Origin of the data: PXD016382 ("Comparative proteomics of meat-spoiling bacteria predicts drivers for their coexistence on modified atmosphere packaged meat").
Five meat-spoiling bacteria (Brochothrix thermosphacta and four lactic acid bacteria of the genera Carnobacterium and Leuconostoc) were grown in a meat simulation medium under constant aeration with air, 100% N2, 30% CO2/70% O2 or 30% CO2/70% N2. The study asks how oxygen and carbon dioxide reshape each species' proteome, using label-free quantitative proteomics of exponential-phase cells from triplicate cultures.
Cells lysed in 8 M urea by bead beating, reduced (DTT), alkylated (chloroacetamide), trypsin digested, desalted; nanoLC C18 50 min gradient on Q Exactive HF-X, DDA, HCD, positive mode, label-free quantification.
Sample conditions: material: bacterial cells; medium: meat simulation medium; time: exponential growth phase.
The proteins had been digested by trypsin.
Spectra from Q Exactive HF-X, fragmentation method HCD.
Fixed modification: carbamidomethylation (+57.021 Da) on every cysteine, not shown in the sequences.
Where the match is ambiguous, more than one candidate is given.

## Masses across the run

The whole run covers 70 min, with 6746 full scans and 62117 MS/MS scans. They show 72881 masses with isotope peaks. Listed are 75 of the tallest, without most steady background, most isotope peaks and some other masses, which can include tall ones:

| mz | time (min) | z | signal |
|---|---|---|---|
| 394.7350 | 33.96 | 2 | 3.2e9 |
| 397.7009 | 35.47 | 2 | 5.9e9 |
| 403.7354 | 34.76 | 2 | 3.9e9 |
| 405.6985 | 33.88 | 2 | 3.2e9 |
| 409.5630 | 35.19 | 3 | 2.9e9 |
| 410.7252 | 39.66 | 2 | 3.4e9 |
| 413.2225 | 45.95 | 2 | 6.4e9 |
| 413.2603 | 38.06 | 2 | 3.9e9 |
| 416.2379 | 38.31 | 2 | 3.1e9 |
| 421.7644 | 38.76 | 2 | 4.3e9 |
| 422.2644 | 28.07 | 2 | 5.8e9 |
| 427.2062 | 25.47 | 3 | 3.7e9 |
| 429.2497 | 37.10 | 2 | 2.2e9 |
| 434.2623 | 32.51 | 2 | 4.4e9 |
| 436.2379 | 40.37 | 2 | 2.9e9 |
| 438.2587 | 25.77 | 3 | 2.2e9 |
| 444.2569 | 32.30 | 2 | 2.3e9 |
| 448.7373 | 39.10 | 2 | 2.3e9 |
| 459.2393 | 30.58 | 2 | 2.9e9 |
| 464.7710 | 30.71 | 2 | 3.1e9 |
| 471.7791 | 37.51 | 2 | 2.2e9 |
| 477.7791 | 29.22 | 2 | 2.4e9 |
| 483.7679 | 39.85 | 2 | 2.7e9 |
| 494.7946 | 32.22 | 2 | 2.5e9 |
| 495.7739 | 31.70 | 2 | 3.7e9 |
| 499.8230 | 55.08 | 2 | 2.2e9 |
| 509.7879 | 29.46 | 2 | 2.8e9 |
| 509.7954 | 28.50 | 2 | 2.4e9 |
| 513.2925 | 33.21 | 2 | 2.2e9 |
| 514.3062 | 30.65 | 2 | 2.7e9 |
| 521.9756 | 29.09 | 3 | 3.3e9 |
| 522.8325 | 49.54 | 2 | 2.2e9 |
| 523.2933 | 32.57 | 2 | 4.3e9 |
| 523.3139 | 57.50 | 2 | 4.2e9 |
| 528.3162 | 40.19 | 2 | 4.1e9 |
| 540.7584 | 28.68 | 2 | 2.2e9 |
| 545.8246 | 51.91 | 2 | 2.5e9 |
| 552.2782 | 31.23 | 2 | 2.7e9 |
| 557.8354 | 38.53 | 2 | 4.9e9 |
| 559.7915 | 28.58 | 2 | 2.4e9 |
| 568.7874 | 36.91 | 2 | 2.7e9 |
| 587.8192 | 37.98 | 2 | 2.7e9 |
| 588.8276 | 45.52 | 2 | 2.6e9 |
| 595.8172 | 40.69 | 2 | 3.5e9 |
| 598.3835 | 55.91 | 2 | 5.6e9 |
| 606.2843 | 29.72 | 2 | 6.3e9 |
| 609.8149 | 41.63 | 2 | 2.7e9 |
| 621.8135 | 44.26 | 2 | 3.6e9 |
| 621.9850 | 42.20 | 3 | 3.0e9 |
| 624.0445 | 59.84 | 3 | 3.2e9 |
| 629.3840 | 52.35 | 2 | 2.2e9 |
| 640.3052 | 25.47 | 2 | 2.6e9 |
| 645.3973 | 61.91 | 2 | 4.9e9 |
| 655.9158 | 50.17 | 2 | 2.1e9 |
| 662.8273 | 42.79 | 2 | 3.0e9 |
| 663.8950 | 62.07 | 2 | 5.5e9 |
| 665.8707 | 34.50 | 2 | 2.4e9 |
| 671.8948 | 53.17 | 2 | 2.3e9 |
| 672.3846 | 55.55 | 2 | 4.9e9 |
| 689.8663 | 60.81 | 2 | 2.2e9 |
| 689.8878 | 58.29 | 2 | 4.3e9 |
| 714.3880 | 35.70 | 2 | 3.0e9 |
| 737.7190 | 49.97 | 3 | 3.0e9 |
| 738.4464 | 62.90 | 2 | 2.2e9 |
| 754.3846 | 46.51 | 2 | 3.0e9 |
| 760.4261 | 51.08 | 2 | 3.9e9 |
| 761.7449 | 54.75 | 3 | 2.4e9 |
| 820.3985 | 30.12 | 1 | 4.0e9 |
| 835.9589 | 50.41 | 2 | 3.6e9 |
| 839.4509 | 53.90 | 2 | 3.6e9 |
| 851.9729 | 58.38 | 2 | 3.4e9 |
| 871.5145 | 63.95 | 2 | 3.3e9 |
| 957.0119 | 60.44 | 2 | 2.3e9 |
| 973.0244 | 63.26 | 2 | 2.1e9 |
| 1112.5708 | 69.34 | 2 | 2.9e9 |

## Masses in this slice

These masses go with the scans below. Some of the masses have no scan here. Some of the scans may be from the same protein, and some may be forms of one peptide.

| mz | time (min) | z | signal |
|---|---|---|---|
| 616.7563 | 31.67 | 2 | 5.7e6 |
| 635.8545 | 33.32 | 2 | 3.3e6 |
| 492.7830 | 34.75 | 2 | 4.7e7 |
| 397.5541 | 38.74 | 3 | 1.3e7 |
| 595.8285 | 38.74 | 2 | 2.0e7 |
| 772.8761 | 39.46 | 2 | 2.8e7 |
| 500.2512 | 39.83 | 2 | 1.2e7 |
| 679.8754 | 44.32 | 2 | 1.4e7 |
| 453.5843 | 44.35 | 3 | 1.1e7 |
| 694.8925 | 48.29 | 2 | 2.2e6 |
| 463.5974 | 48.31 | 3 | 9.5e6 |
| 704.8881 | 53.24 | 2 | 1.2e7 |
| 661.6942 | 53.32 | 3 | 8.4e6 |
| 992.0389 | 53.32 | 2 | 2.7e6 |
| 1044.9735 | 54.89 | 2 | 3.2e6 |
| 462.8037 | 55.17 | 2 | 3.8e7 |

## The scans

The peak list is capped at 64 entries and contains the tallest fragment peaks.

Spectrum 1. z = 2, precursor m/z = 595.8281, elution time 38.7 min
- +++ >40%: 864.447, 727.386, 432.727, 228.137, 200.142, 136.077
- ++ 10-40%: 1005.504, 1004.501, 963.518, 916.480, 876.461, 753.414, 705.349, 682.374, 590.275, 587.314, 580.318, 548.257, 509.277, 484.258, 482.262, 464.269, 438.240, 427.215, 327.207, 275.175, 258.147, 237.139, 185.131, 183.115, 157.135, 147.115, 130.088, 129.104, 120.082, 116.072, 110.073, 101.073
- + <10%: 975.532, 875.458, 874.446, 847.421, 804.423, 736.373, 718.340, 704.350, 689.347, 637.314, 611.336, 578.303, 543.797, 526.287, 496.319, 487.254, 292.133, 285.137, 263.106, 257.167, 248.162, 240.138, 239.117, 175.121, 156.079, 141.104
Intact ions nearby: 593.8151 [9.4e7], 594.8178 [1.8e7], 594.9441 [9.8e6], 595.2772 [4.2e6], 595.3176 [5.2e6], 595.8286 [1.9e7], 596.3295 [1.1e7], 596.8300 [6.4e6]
Peaks accounted for: 200.142 -> a2; 228.137 -> b2; 864.447 -> y7; 136.077 -> immonium Y; 432.727 -> y7^2+; 727.386 -> y6; 129.104 -> y1-H2O; 110.073 -> immonium H; 147.115 -> y1; 327.207 -> b3; 753.414 -> b7; 963.518 -> y8; 580.318 -> y5; 120.082 -> immonium F; 482.262 -> y8^2+; 130.088 -> y1-NH3; 464.269 -> b4; 258.147 -> y2-NH3; 237.139 -> int VH; 587.314 -> prec-NH3^2+; 101.073 -> immonium Q; 916.480 -> b8; 509.277 -> y4; 682.374 -> b6; 427.215 -> int HFAA; 275.175 -> y2; 438.240 -> y3; 611.336 -> b5; 285.137 -> int HF; 292.133 -> int YQ; 847.421 -> y7-NH3
Peptide matches: {"NLVHFAAYQK": 0.99}
Source protein: YdhG-like domain-containing protein (CKN69_03200, A0A7Z8CZT5)

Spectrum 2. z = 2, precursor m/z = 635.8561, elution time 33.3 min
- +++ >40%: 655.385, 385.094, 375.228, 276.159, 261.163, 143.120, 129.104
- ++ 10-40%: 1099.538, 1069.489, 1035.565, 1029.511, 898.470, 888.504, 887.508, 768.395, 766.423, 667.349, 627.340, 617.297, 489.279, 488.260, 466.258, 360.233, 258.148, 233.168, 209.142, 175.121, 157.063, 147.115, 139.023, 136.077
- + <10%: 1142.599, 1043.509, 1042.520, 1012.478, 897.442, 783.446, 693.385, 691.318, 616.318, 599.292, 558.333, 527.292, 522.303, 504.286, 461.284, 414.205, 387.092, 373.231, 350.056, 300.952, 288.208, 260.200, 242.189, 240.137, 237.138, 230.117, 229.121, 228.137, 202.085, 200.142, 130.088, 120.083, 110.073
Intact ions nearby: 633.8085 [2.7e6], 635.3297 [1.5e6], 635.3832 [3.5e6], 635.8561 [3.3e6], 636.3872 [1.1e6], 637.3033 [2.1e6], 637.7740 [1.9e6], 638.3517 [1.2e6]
Peaks accounted for: 129.104 -> y1-H2O; 655.385 -> y6; 147.115 -> y1; 1029.511 -> y9; 488.260 -> b4; 766.423 -> y7-NH3; 627.340 -> prec-NH3^2+; 898.470 -> y8; 1142.599 -> y10; 130.088 -> y1-NH3; 783.446 -> y7; 599.292 -> b5-NH3; 616.318 -> b5; 558.333 -> y5; 242.189 -> b2; 373.231 -> b3; 260.200 -> y2
Peptide matches: {"KLMDQPPSNLK": 0.99}
Source protein: Glycosyltransferase (CKN69_08010, A0A7Z8CYM3)

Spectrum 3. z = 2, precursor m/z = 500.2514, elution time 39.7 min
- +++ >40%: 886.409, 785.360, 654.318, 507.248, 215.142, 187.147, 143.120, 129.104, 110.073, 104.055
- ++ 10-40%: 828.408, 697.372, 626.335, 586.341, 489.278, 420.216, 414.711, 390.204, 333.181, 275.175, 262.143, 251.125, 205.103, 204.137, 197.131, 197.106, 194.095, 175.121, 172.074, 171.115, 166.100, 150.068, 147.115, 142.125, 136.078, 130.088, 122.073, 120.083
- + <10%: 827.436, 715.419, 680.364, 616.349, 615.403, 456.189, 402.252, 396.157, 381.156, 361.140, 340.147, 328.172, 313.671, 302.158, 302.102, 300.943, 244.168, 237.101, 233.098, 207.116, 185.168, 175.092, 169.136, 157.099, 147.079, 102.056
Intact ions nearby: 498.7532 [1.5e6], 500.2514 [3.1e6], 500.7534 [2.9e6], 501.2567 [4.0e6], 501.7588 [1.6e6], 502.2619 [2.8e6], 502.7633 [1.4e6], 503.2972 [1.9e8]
Peaks accounted for: 785.360 -> y7; 187.147 -> a2; 886.409 -> y8; 654.318 -> y6; 104.055 -> immonium M; 215.142 -> b2; 129.104 -> y1-H2O; 507.248 -> y5; 120.083 -> immonium F; 147.115 -> y1; 197.131 -> b2-H2O; 130.088 -> y1-NH3; 420.216 -> y4; 262.143 -> y2; 333.181 -> y3; 205.103 -> int TM-CO; 233.098 -> int TM; 328.172 -> b3-H2O; 361.140 -> int SSAD
Peptide matches: {"ITMFSSADK": 0.99}
Source protein: Glycosyltransferase (CKN69_08010, A0A7Z8CYM3)

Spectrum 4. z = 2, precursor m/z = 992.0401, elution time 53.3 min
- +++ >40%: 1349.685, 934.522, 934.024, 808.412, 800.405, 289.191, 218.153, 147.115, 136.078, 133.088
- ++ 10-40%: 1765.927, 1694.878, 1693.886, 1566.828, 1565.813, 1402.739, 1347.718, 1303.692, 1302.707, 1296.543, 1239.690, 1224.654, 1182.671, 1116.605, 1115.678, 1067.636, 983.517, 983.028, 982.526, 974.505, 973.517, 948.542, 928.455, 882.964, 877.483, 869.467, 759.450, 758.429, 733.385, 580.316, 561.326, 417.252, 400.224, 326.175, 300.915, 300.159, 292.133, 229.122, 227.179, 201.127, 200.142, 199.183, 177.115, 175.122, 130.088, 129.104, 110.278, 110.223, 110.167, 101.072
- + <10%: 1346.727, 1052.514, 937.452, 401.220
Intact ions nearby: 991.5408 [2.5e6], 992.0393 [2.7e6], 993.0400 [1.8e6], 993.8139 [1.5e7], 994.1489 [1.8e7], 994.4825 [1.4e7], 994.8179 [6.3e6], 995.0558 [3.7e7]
Peaks accounted for: 934.522 -> y16^2+ isotope; 934.024 -> y16^2+; 147.115 -> y1; 136.078 -> immonium Y; 218.153 -> y2; 289.191 -> y3; 800.405 -> y7; 129.104 -> y1-H2O; 1182.671 -> b10; 201.127 -> a2; 877.483 -> y15^2+; 130.088 -> y1-NH3; 983.028 -> prec-NH3^2+; 758.429 -> b6; 1224.654 -> y11; 292.133 -> int YQ; 1566.828 -> b13 isotope; 101.072 -> immonium Q; 1694.878 -> b14 isotope; 417.252 -> y4; 982.526 -> prec-H2O^2+; 1565.813 -> b13; 580.316 -> y5; 229.122 -> b2; 1693.886 -> b14; 1067.636 -> b9; 326.175 -> b3; 200.142 -> y2-H2O; 1239.690 -> b11; 882.964 -> b15^2+; 400.224 -> y4-NH3
Peptide matches: {"DLPLYRPVIDGYYQAAK at M+1": 0.99}
Source protein: Glycosyltransferase (CKN69_08010, A0A7Z8CYM3)

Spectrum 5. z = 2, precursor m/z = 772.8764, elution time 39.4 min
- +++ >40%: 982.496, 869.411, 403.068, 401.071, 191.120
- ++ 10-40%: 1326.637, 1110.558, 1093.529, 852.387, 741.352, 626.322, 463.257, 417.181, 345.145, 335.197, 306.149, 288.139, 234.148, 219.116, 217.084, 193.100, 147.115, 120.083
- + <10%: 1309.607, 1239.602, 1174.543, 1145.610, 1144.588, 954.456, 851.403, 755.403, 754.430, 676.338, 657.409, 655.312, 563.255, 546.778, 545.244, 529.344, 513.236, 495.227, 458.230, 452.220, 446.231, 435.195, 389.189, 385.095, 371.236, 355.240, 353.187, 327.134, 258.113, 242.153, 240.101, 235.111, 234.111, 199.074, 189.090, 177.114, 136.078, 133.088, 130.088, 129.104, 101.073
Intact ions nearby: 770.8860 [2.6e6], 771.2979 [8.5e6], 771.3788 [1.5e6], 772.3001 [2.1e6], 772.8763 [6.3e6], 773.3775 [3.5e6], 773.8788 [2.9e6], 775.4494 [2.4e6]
Peaks accounted for: 191.120 -> a2; 869.411 -> y7; 982.496 -> y8; 219.116 -> b2; 741.352 -> y6; 120.083 -> immonium F; 335.197 -> y3; 626.322 -> y5; 345.145 -> int SEQ; 1326.637 -> y11; 1110.558 -> y9; 217.084 -> int SE; 852.387 -> y7-NH3; 306.149 -> b3; 234.148 -> y2; 1093.529 -> y9-NH3; 463.257 -> y4; 147.115 -> y1; 288.139 -> b3-H2O; 417.181 -> b4-H2O; 101.073 -> immonium Q; 1239.602 -> y10; 546.778 -> y9-H2O^2+; 563.255 -> b5; 189.090 -> int TS; 676.338 -> b6; 199.074 -> int SE-H2O; 545.244 -> b5-H2O; 129.104 -> y1-H2O; 435.195 -> b4; 327.134 -> int SEQ-H2O; 446.231 -> y4-NH3; 851.403 -> y7-H2O; 258.113 -> int EQ; 458.230 -> int SEQL; 242.153 -> int QL; 136.078 -> immonium Y; 240.101 -> int EQ-H2O; 235.111 -> int FS; 1309.607 -> y11-NH3; 130.088 -> y1-NH3; 655.312 -> y11-NH3^2+
Peptide matches: {"AFSEQLQDYQTSK": 0.99}
Source protein: YdhG-like domain-containing protein (CKN69_03200, A0A7Z8CZT5)

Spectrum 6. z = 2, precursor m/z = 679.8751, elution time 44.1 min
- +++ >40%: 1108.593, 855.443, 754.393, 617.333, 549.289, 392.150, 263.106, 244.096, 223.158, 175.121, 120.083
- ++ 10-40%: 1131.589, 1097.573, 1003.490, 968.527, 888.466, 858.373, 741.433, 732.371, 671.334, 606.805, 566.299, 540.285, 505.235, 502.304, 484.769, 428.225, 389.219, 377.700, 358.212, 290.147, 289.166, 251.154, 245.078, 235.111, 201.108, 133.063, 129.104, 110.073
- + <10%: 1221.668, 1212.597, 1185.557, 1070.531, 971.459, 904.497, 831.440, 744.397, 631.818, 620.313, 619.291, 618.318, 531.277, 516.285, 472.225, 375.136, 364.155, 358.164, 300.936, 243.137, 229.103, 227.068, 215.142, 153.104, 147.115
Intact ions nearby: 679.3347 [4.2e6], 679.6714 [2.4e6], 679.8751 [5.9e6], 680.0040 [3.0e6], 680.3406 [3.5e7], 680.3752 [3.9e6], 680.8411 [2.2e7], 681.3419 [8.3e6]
Peaks accounted for: 175.121 -> y1; 223.158 -> a2; 1108.593 -> y10; 120.083 -> immonium F; 251.154 -> b2; 110.073 -> immonium H; 741.433 -> y7; 618.318 -> b5; 904.497 -> y8; 1221.668 -> y11
Peptide matches: {"HIGFYPTPSAIR": 0.90}
Source protein: YdhG-like domain-containing protein (CKN69_03200, A0A7Z8CZT5)
Looks chimeric with: FDELTHDLVDR [z=2] - 263.106 -> b2; 290.147 -> y2; 389.219 -> y3; 392.150 -> b3; 502.304 -> y4; 505.235 -> b4; 617.333 -> y5; 754.393 -> y6; 855.443 -> y7; 858.373 -> b7; 968.527 -> y8; 971.459 -> b8; 1070.531 -> b9; 1097.573 -> y9; 1185.557 -> b10; 1212.597 -> y10

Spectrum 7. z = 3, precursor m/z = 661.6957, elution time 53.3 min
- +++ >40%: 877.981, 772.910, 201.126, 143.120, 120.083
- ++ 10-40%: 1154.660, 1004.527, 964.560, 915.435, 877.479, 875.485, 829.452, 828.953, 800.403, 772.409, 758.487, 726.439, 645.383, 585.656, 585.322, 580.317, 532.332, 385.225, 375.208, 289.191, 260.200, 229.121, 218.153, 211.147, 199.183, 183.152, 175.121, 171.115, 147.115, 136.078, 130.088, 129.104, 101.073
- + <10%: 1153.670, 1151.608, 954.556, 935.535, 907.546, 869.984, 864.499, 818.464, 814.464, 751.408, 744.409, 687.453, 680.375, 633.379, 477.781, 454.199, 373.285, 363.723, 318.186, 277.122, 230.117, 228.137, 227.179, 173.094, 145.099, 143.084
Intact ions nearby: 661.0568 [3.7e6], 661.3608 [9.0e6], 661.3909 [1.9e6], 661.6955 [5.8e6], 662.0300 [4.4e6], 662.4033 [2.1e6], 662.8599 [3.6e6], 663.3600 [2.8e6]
Peaks accounted for: 201.126 -> a2; 877.981 -> y15^2+ isotope; 772.910 -> y13^2+ isotope; 877.479 -> y15^2+; 585.656 -> y15^3+ isotope; 829.452 -> y14^2+ isotope; 147.115 -> y1; 772.409 -> y13^2+; 136.078 -> immonium Y; 828.953 -> y14^2+; 585.322 -> y15^3+; 129.104 -> y1-H2O; 229.121 -> b2; 800.403 -> y7; 580.317 -> y5; 915.435 -> y8; 130.088 -> y1-NH3; 218.153 -> y2; 289.191 -> y3; 726.439 -> int PLYRPV; 101.073 -> immonium Q; 145.099 -> y3^2+; 954.556 -> b8; 477.781 -> b8^2+
Peptide matches: {"DLPLYRPVIDGYYQAAK at M+1": 0.99}
Source protein: Glycosyltransferase (CKN69_08010, A0A7Z8CYM3)

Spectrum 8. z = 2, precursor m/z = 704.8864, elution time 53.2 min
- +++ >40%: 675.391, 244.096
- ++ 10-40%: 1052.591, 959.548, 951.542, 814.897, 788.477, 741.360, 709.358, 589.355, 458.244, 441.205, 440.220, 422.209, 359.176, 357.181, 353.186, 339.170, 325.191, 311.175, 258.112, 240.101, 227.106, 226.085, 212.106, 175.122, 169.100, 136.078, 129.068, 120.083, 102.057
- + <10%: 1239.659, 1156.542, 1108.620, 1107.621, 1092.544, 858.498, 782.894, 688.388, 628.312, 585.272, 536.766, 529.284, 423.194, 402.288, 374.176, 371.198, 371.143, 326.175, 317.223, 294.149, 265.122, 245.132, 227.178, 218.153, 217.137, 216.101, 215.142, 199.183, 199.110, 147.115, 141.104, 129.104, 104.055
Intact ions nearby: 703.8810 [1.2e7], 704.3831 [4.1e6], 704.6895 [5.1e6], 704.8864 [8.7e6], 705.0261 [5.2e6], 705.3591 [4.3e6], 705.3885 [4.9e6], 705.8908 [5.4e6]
Peaks accounted for: 675.391 -> y6; 244.096 -> b2; 1052.591 -> y9; 226.085 -> b2-H2O; 788.477 -> y7; 951.542 -> y8; 440.220 -> b4-H2O; 359.176 -> int PNF; 458.244 -> int PNFV; 136.078 -> immonium Y; 120.083 -> immonium F; 441.205 -> b4-NH3; 325.191 -> int IPN; 357.181 -> b3; 212.106 -> int PN; 102.057 -> a1; 339.170 -> b3-H2O; 215.142 -> int IT; 529.284 -> int PNFVA; 1092.544 -> b9; 147.115 -> y1; 265.122 -> int TY; 216.101 -> a2; 129.104 -> y1-H2O; 218.153 -> y2; 317.223 -> y3
Peptide matches: {"ENITYIPNFVAK": 0.99}
Source protein: Glycosyltransferase (CKN69_08010, A0A7Z8CYM3)

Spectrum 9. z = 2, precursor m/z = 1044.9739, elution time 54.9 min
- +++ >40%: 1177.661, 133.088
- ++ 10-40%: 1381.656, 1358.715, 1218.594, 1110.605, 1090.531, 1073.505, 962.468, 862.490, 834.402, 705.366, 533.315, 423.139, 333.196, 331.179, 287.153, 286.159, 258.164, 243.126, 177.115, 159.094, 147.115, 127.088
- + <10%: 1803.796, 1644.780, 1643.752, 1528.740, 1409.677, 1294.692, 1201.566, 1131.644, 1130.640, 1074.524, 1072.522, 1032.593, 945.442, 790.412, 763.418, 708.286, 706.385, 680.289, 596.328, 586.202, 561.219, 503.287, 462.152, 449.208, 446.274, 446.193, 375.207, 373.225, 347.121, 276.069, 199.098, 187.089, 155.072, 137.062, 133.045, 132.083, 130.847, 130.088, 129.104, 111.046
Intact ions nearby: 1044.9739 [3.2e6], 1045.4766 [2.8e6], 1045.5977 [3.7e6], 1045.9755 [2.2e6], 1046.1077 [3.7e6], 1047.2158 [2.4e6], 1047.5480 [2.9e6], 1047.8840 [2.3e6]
Peaks accounted for: 286.159 -> b2; 258.164 -> a2; 1381.656 -> y11; 333.196 -> y2; 1218.594 -> y10; 705.366 -> y6; 423.139 -> int CDF; 1090.531 -> y9; 533.315 -> y4; 159.094 -> immonium W; 834.402 -> y7; 962.468 -> y8; 147.115 -> y1; 1073.505 -> y9-NH3; 1201.566 -> y10-NH3; 561.219 -> b4; 1643.752 -> y13; 462.152 -> int WCD; 1803.796 -> y14; 446.193 -> b3; 1528.740 -> y12; 133.045 -> immonium C(cam); 129.104 -> y1-H2O; 945.442 -> y8-NH3; 708.286 -> b5; 130.088 -> y1-NH3; 586.202 -> int CDFY; 1072.522 -> y9-H2O
Peptide matches: {"VWCDFYQQQEGDSLWK": 0.99}
Source protein: Glycosyltransferase (CKN69_08010, A0A7Z8CYM3)

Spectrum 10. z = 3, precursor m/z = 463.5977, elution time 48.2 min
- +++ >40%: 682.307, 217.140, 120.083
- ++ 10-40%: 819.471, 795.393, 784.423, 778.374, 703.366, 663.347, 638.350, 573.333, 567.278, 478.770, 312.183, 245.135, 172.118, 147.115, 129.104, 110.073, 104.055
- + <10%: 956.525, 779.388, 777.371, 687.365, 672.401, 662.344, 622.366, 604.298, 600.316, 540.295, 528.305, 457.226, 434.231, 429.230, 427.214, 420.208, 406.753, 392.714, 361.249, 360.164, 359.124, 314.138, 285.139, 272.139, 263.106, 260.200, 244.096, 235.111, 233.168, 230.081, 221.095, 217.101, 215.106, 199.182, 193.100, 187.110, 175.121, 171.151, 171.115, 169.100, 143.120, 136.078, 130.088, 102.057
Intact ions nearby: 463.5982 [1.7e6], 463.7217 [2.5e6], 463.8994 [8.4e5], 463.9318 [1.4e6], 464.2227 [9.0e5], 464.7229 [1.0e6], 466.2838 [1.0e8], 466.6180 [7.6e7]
Peaks accounted for: 120.083 -> immonium F; 638.350 -> y11^2+; 478.770 -> y8^2+; 573.333 -> y5; 147.115 -> y1; 110.073 -> immonium H; 129.104 -> y1-H2O; 819.471 -> y7; 130.088 -> y1-NH3; 136.078 -> immonium Y; 361.249 -> y3; 672.401 -> y6; 143.120 -> a2; 457.226 -> int GYVH; 956.525 -> y8; 528.305 -> y9^2+; 171.115 -> b2; 314.138 -> int PDT; 260.200 -> y2
Peptide matches: {"IGYVHFVPDTLK": 0.99}
Source protein: Glycosyltransferase (CKN69_08010, A0A7Z8CYM3)
Looks chimeric with: VDNEFPFIDHR [z=3] - 175.121 -> y1; 215.106 -> b2; 312.183 -> y2; 427.214 -> y3; 540.295 -> y4; 687.365 -> y5; 784.423 -> y6

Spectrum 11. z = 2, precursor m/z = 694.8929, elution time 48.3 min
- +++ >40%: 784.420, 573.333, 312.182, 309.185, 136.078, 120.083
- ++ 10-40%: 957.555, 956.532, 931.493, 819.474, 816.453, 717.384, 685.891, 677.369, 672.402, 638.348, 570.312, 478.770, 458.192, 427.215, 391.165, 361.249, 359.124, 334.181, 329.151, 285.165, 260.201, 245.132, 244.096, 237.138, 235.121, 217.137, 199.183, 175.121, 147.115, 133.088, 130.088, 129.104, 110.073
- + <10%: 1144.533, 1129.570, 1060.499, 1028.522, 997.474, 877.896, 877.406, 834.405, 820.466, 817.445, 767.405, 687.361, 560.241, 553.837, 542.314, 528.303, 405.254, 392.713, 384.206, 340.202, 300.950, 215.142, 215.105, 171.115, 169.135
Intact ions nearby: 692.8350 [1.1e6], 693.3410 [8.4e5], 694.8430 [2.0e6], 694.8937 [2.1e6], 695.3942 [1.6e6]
The same neutral mass as scan 10, in a different charge state and at about the same time. Recurring here: scan 10's y3, y5, y6, y7, y8, y8^2+, y9^2+ and y11^2+.
Peaks accounted for: 120.083 -> immonium F; 136.078 -> immonium Y; 573.333 -> y5; 147.115 -> y1; 956.532 -> y8; 478.770 -> y8^2+; 819.474 -> y7; 334.181 -> b3; 816.453 -> b7; 129.104 -> y1-H2O; 110.073 -> immonium H; 672.402 -> y6; 361.249 -> y3; 638.348 -> y11^2+; 717.384 -> b6; 130.088 -> y1-NH3; 570.312 -> b5; 260.201 -> y2; 237.138 -> int VH; 685.891 -> prec-H2O^2+; 528.303 -> y9^2+; 542.314 -> a5; 384.206 -> int VHF; 215.142 -> int TL; 171.115 -> b2
Peptide matches: {"IGYVHFVPDTLK": 0.99}
Source protein: Glycosyltransferase (CKN69_08010, A0A7Z8CYM3)

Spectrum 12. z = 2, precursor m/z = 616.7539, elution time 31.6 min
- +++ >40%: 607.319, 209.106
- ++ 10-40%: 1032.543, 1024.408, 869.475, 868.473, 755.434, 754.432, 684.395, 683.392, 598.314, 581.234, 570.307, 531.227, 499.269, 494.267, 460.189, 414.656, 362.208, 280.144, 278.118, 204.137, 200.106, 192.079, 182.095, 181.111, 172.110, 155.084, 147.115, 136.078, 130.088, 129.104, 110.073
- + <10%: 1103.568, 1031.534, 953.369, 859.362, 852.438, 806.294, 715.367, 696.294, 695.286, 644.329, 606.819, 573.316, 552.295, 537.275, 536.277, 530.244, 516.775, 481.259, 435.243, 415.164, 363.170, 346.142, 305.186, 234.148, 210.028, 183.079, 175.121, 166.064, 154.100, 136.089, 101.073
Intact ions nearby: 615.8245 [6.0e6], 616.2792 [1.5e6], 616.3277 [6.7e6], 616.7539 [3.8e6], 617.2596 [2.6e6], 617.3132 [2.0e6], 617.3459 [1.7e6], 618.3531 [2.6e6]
Peaks accounted for: nothing assigned
Peptide matches: unidentified

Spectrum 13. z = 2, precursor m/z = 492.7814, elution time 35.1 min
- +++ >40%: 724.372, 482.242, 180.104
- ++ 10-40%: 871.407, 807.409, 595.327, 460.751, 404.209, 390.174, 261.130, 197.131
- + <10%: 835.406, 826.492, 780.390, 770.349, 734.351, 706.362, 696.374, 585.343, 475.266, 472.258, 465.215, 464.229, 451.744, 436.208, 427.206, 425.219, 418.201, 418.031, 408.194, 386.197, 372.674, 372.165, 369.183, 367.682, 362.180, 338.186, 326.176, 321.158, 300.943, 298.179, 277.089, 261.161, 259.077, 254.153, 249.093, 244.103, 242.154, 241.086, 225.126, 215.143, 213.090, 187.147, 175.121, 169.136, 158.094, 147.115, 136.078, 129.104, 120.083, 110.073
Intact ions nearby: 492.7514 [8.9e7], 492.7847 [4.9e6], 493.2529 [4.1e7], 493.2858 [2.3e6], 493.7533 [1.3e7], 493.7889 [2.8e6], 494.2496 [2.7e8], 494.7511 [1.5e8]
Peaks accounted for: 472.258 -> y4; 585.343 -> y5; 129.104 -> y1-H2O; 147.115 -> y1; 696.374 -> y6-NH3; 254.153 -> b3-H2O; 261.161 -> y2; 826.492 -> y7
Peptide matches: {"GTIQLPNNK": 0.65, "something else": 0.35}
Source protein: YdhG-like domain-containing protein (CKN69_03200, A0A7Z8CZT5), if the peptide is right
Looks chimeric with: LM[Oxidation]EIGSYR [z=2] - 175.121 -> y1; 261.130 -> b2; 338.186 -> y2; 390.174 -> b3; 425.219 -> y3; 482.242 -> y4; 595.327 -> y5; 724.372 -> y6; 871.407 -> y7

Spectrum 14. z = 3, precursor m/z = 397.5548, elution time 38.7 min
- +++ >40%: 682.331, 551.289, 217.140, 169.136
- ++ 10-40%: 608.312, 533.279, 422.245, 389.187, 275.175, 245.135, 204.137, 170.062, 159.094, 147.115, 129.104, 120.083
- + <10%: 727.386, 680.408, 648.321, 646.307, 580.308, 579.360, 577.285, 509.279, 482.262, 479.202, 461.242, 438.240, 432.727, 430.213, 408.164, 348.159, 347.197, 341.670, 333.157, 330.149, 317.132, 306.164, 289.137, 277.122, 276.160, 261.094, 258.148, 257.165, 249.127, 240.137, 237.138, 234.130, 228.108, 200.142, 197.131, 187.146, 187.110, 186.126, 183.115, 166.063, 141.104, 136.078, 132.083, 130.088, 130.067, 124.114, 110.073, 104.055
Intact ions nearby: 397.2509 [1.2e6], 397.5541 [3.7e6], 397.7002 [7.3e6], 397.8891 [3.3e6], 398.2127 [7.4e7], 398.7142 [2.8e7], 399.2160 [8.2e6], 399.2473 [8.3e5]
The same neutral mass as scan 1, in a different charge state and at about the same time. Recurring here: that scan's y1, y2, y3, y4, y6, y7^2+ and y8^2+.
Peaks accounted for: 275.175 -> y2; 129.104 -> y1-H2O; 147.115 -> y1; 120.083 -> immonium F; 130.088 -> y1-NH3; 136.078 -> immonium Y; 432.727 -> y7^2+; 200.142 -> a2; 258.148 -> y2-NH3; 110.073 -> immonium H; 727.386 -> y6; 509.279 -> y4; 438.240 -> y3; 482.262 -> y8^2+; 257.165 -> y2-H2O
Peptide matches: {"NLVHFAAYQK": 0.99}
Source protein: YdhG-like domain-containing protein (CKN69_03200, A0A7Z8CZT5)

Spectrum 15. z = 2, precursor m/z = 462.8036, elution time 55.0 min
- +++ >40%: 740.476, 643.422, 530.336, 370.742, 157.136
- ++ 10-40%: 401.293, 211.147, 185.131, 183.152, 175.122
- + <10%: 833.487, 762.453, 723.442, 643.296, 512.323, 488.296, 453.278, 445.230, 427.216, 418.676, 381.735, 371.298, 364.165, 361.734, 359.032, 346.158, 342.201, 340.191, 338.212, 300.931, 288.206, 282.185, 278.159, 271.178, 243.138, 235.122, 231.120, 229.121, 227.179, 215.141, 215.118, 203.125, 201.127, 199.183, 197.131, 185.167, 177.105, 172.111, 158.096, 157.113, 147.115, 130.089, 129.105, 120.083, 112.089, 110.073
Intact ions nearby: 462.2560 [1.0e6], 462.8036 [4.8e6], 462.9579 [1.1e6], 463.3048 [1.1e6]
Peaks accounted for: 370.742 -> y6^2+; 740.476 -> y6; 530.336 -> y4; 157.136 -> a2; 643.422 -> y5; 183.152 -> int LP-CO; 211.147 -> int LP; 185.131 -> b2; 175.122 -> y1; 401.293 -> y3; 340.191 -> int PLE; 453.278 -> int LPLE; 288.206 -> y2; 512.323 -> y4-H2O; 158.096 -> y1-NH3; 243.138 -> int LE; 282.185 -> b3; 199.183 -> int LI-CO; 215.141 -> int LE-CO; 112.089 -> immonium R-NH3; 271.178 -> y2-NH3; 227.179 -> int LI; 361.734 -> y6-H2O^2+
Peptide matches: {"ALPLELIR": 0.99}
Source protein: YdhG-like domain-containing protein (CKN69_03200, A0A7Z8CZT5)

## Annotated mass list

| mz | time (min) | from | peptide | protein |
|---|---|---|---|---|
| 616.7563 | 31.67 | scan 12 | unassigned | - |
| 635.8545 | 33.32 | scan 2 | KLMDQPPSNLK | Glycosyltransferase (A0A7Z8CYM3) |
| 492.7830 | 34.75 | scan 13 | GTIQLPNNK (uncertain) | YdhG-like domain-containing protein (A0A7Z8CZT5), if the peptide is right |
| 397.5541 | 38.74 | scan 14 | NLVHFAAYQK | YdhG-like domain-containing protein (A0A7Z8CZT5) |
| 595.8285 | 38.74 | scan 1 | NLVHFAAYQK | YdhG-like domain-containing protein (A0A7Z8CZT5) |
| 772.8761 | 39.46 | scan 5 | AFSEQLQDYQTSK | YdhG-like domain-containing protein (A0A7Z8CZT5) |
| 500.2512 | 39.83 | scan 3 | ITMFSSADK | Glycosyltransferase (A0A7Z8CYM3) |
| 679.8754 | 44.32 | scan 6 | HIGFYPTPSAIR | YdhG-like domain-containing protein (A0A7Z8CZT5) |
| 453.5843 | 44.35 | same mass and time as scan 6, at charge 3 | HIGFYPTPSAIR | YdhG-like domain-containing protein (A0A7Z8CZT5) |
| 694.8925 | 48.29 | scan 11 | IGYVHFVPDTLK | Glycosyltransferase (A0A7Z8CYM3) |
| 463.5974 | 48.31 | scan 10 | IGYVHFVPDTLK | Glycosyltransferase (A0A7Z8CYM3) |
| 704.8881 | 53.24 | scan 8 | ENITYIPNFVAK | Glycosyltransferase (A0A7Z8CYM3) |
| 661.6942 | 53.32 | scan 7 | DLPLYRPVIDGYYQAAK at M+1 | Glycosyltransferase (A0A7Z8CYM3) |
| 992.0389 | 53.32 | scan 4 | DLPLYRPVIDGYYQAAK at M+1 | Glycosyltransferase (A0A7Z8CYM3) |
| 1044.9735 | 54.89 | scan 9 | VWCDFYQQQEGDSLWK | Glycosyltransferase (A0A7Z8CYM3) |
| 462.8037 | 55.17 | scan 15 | ALPLELIR | YdhG-like domain-containing protein (A0A7Z8CZT5) |

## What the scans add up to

- Scans 1, 5, 6, 14 and 15: 4 peptides of YdhG-like domain-containing protein (CKN69_03200, A0A7Z8CZT5). These scans cover residues 53-87 and 97-104 of its 117 residues. Scan 13 may belong here too.
- Scans 2, 3, 4, 7, 8, 9, 10 and 11: 6 peptides of Glycosyltransferase (CKN69_08010, A0A7Z8CYM3). These scans cover residues 4-12, 73-84, 130-141, 215-225, 272-288 and 329-344 of its 350 residues.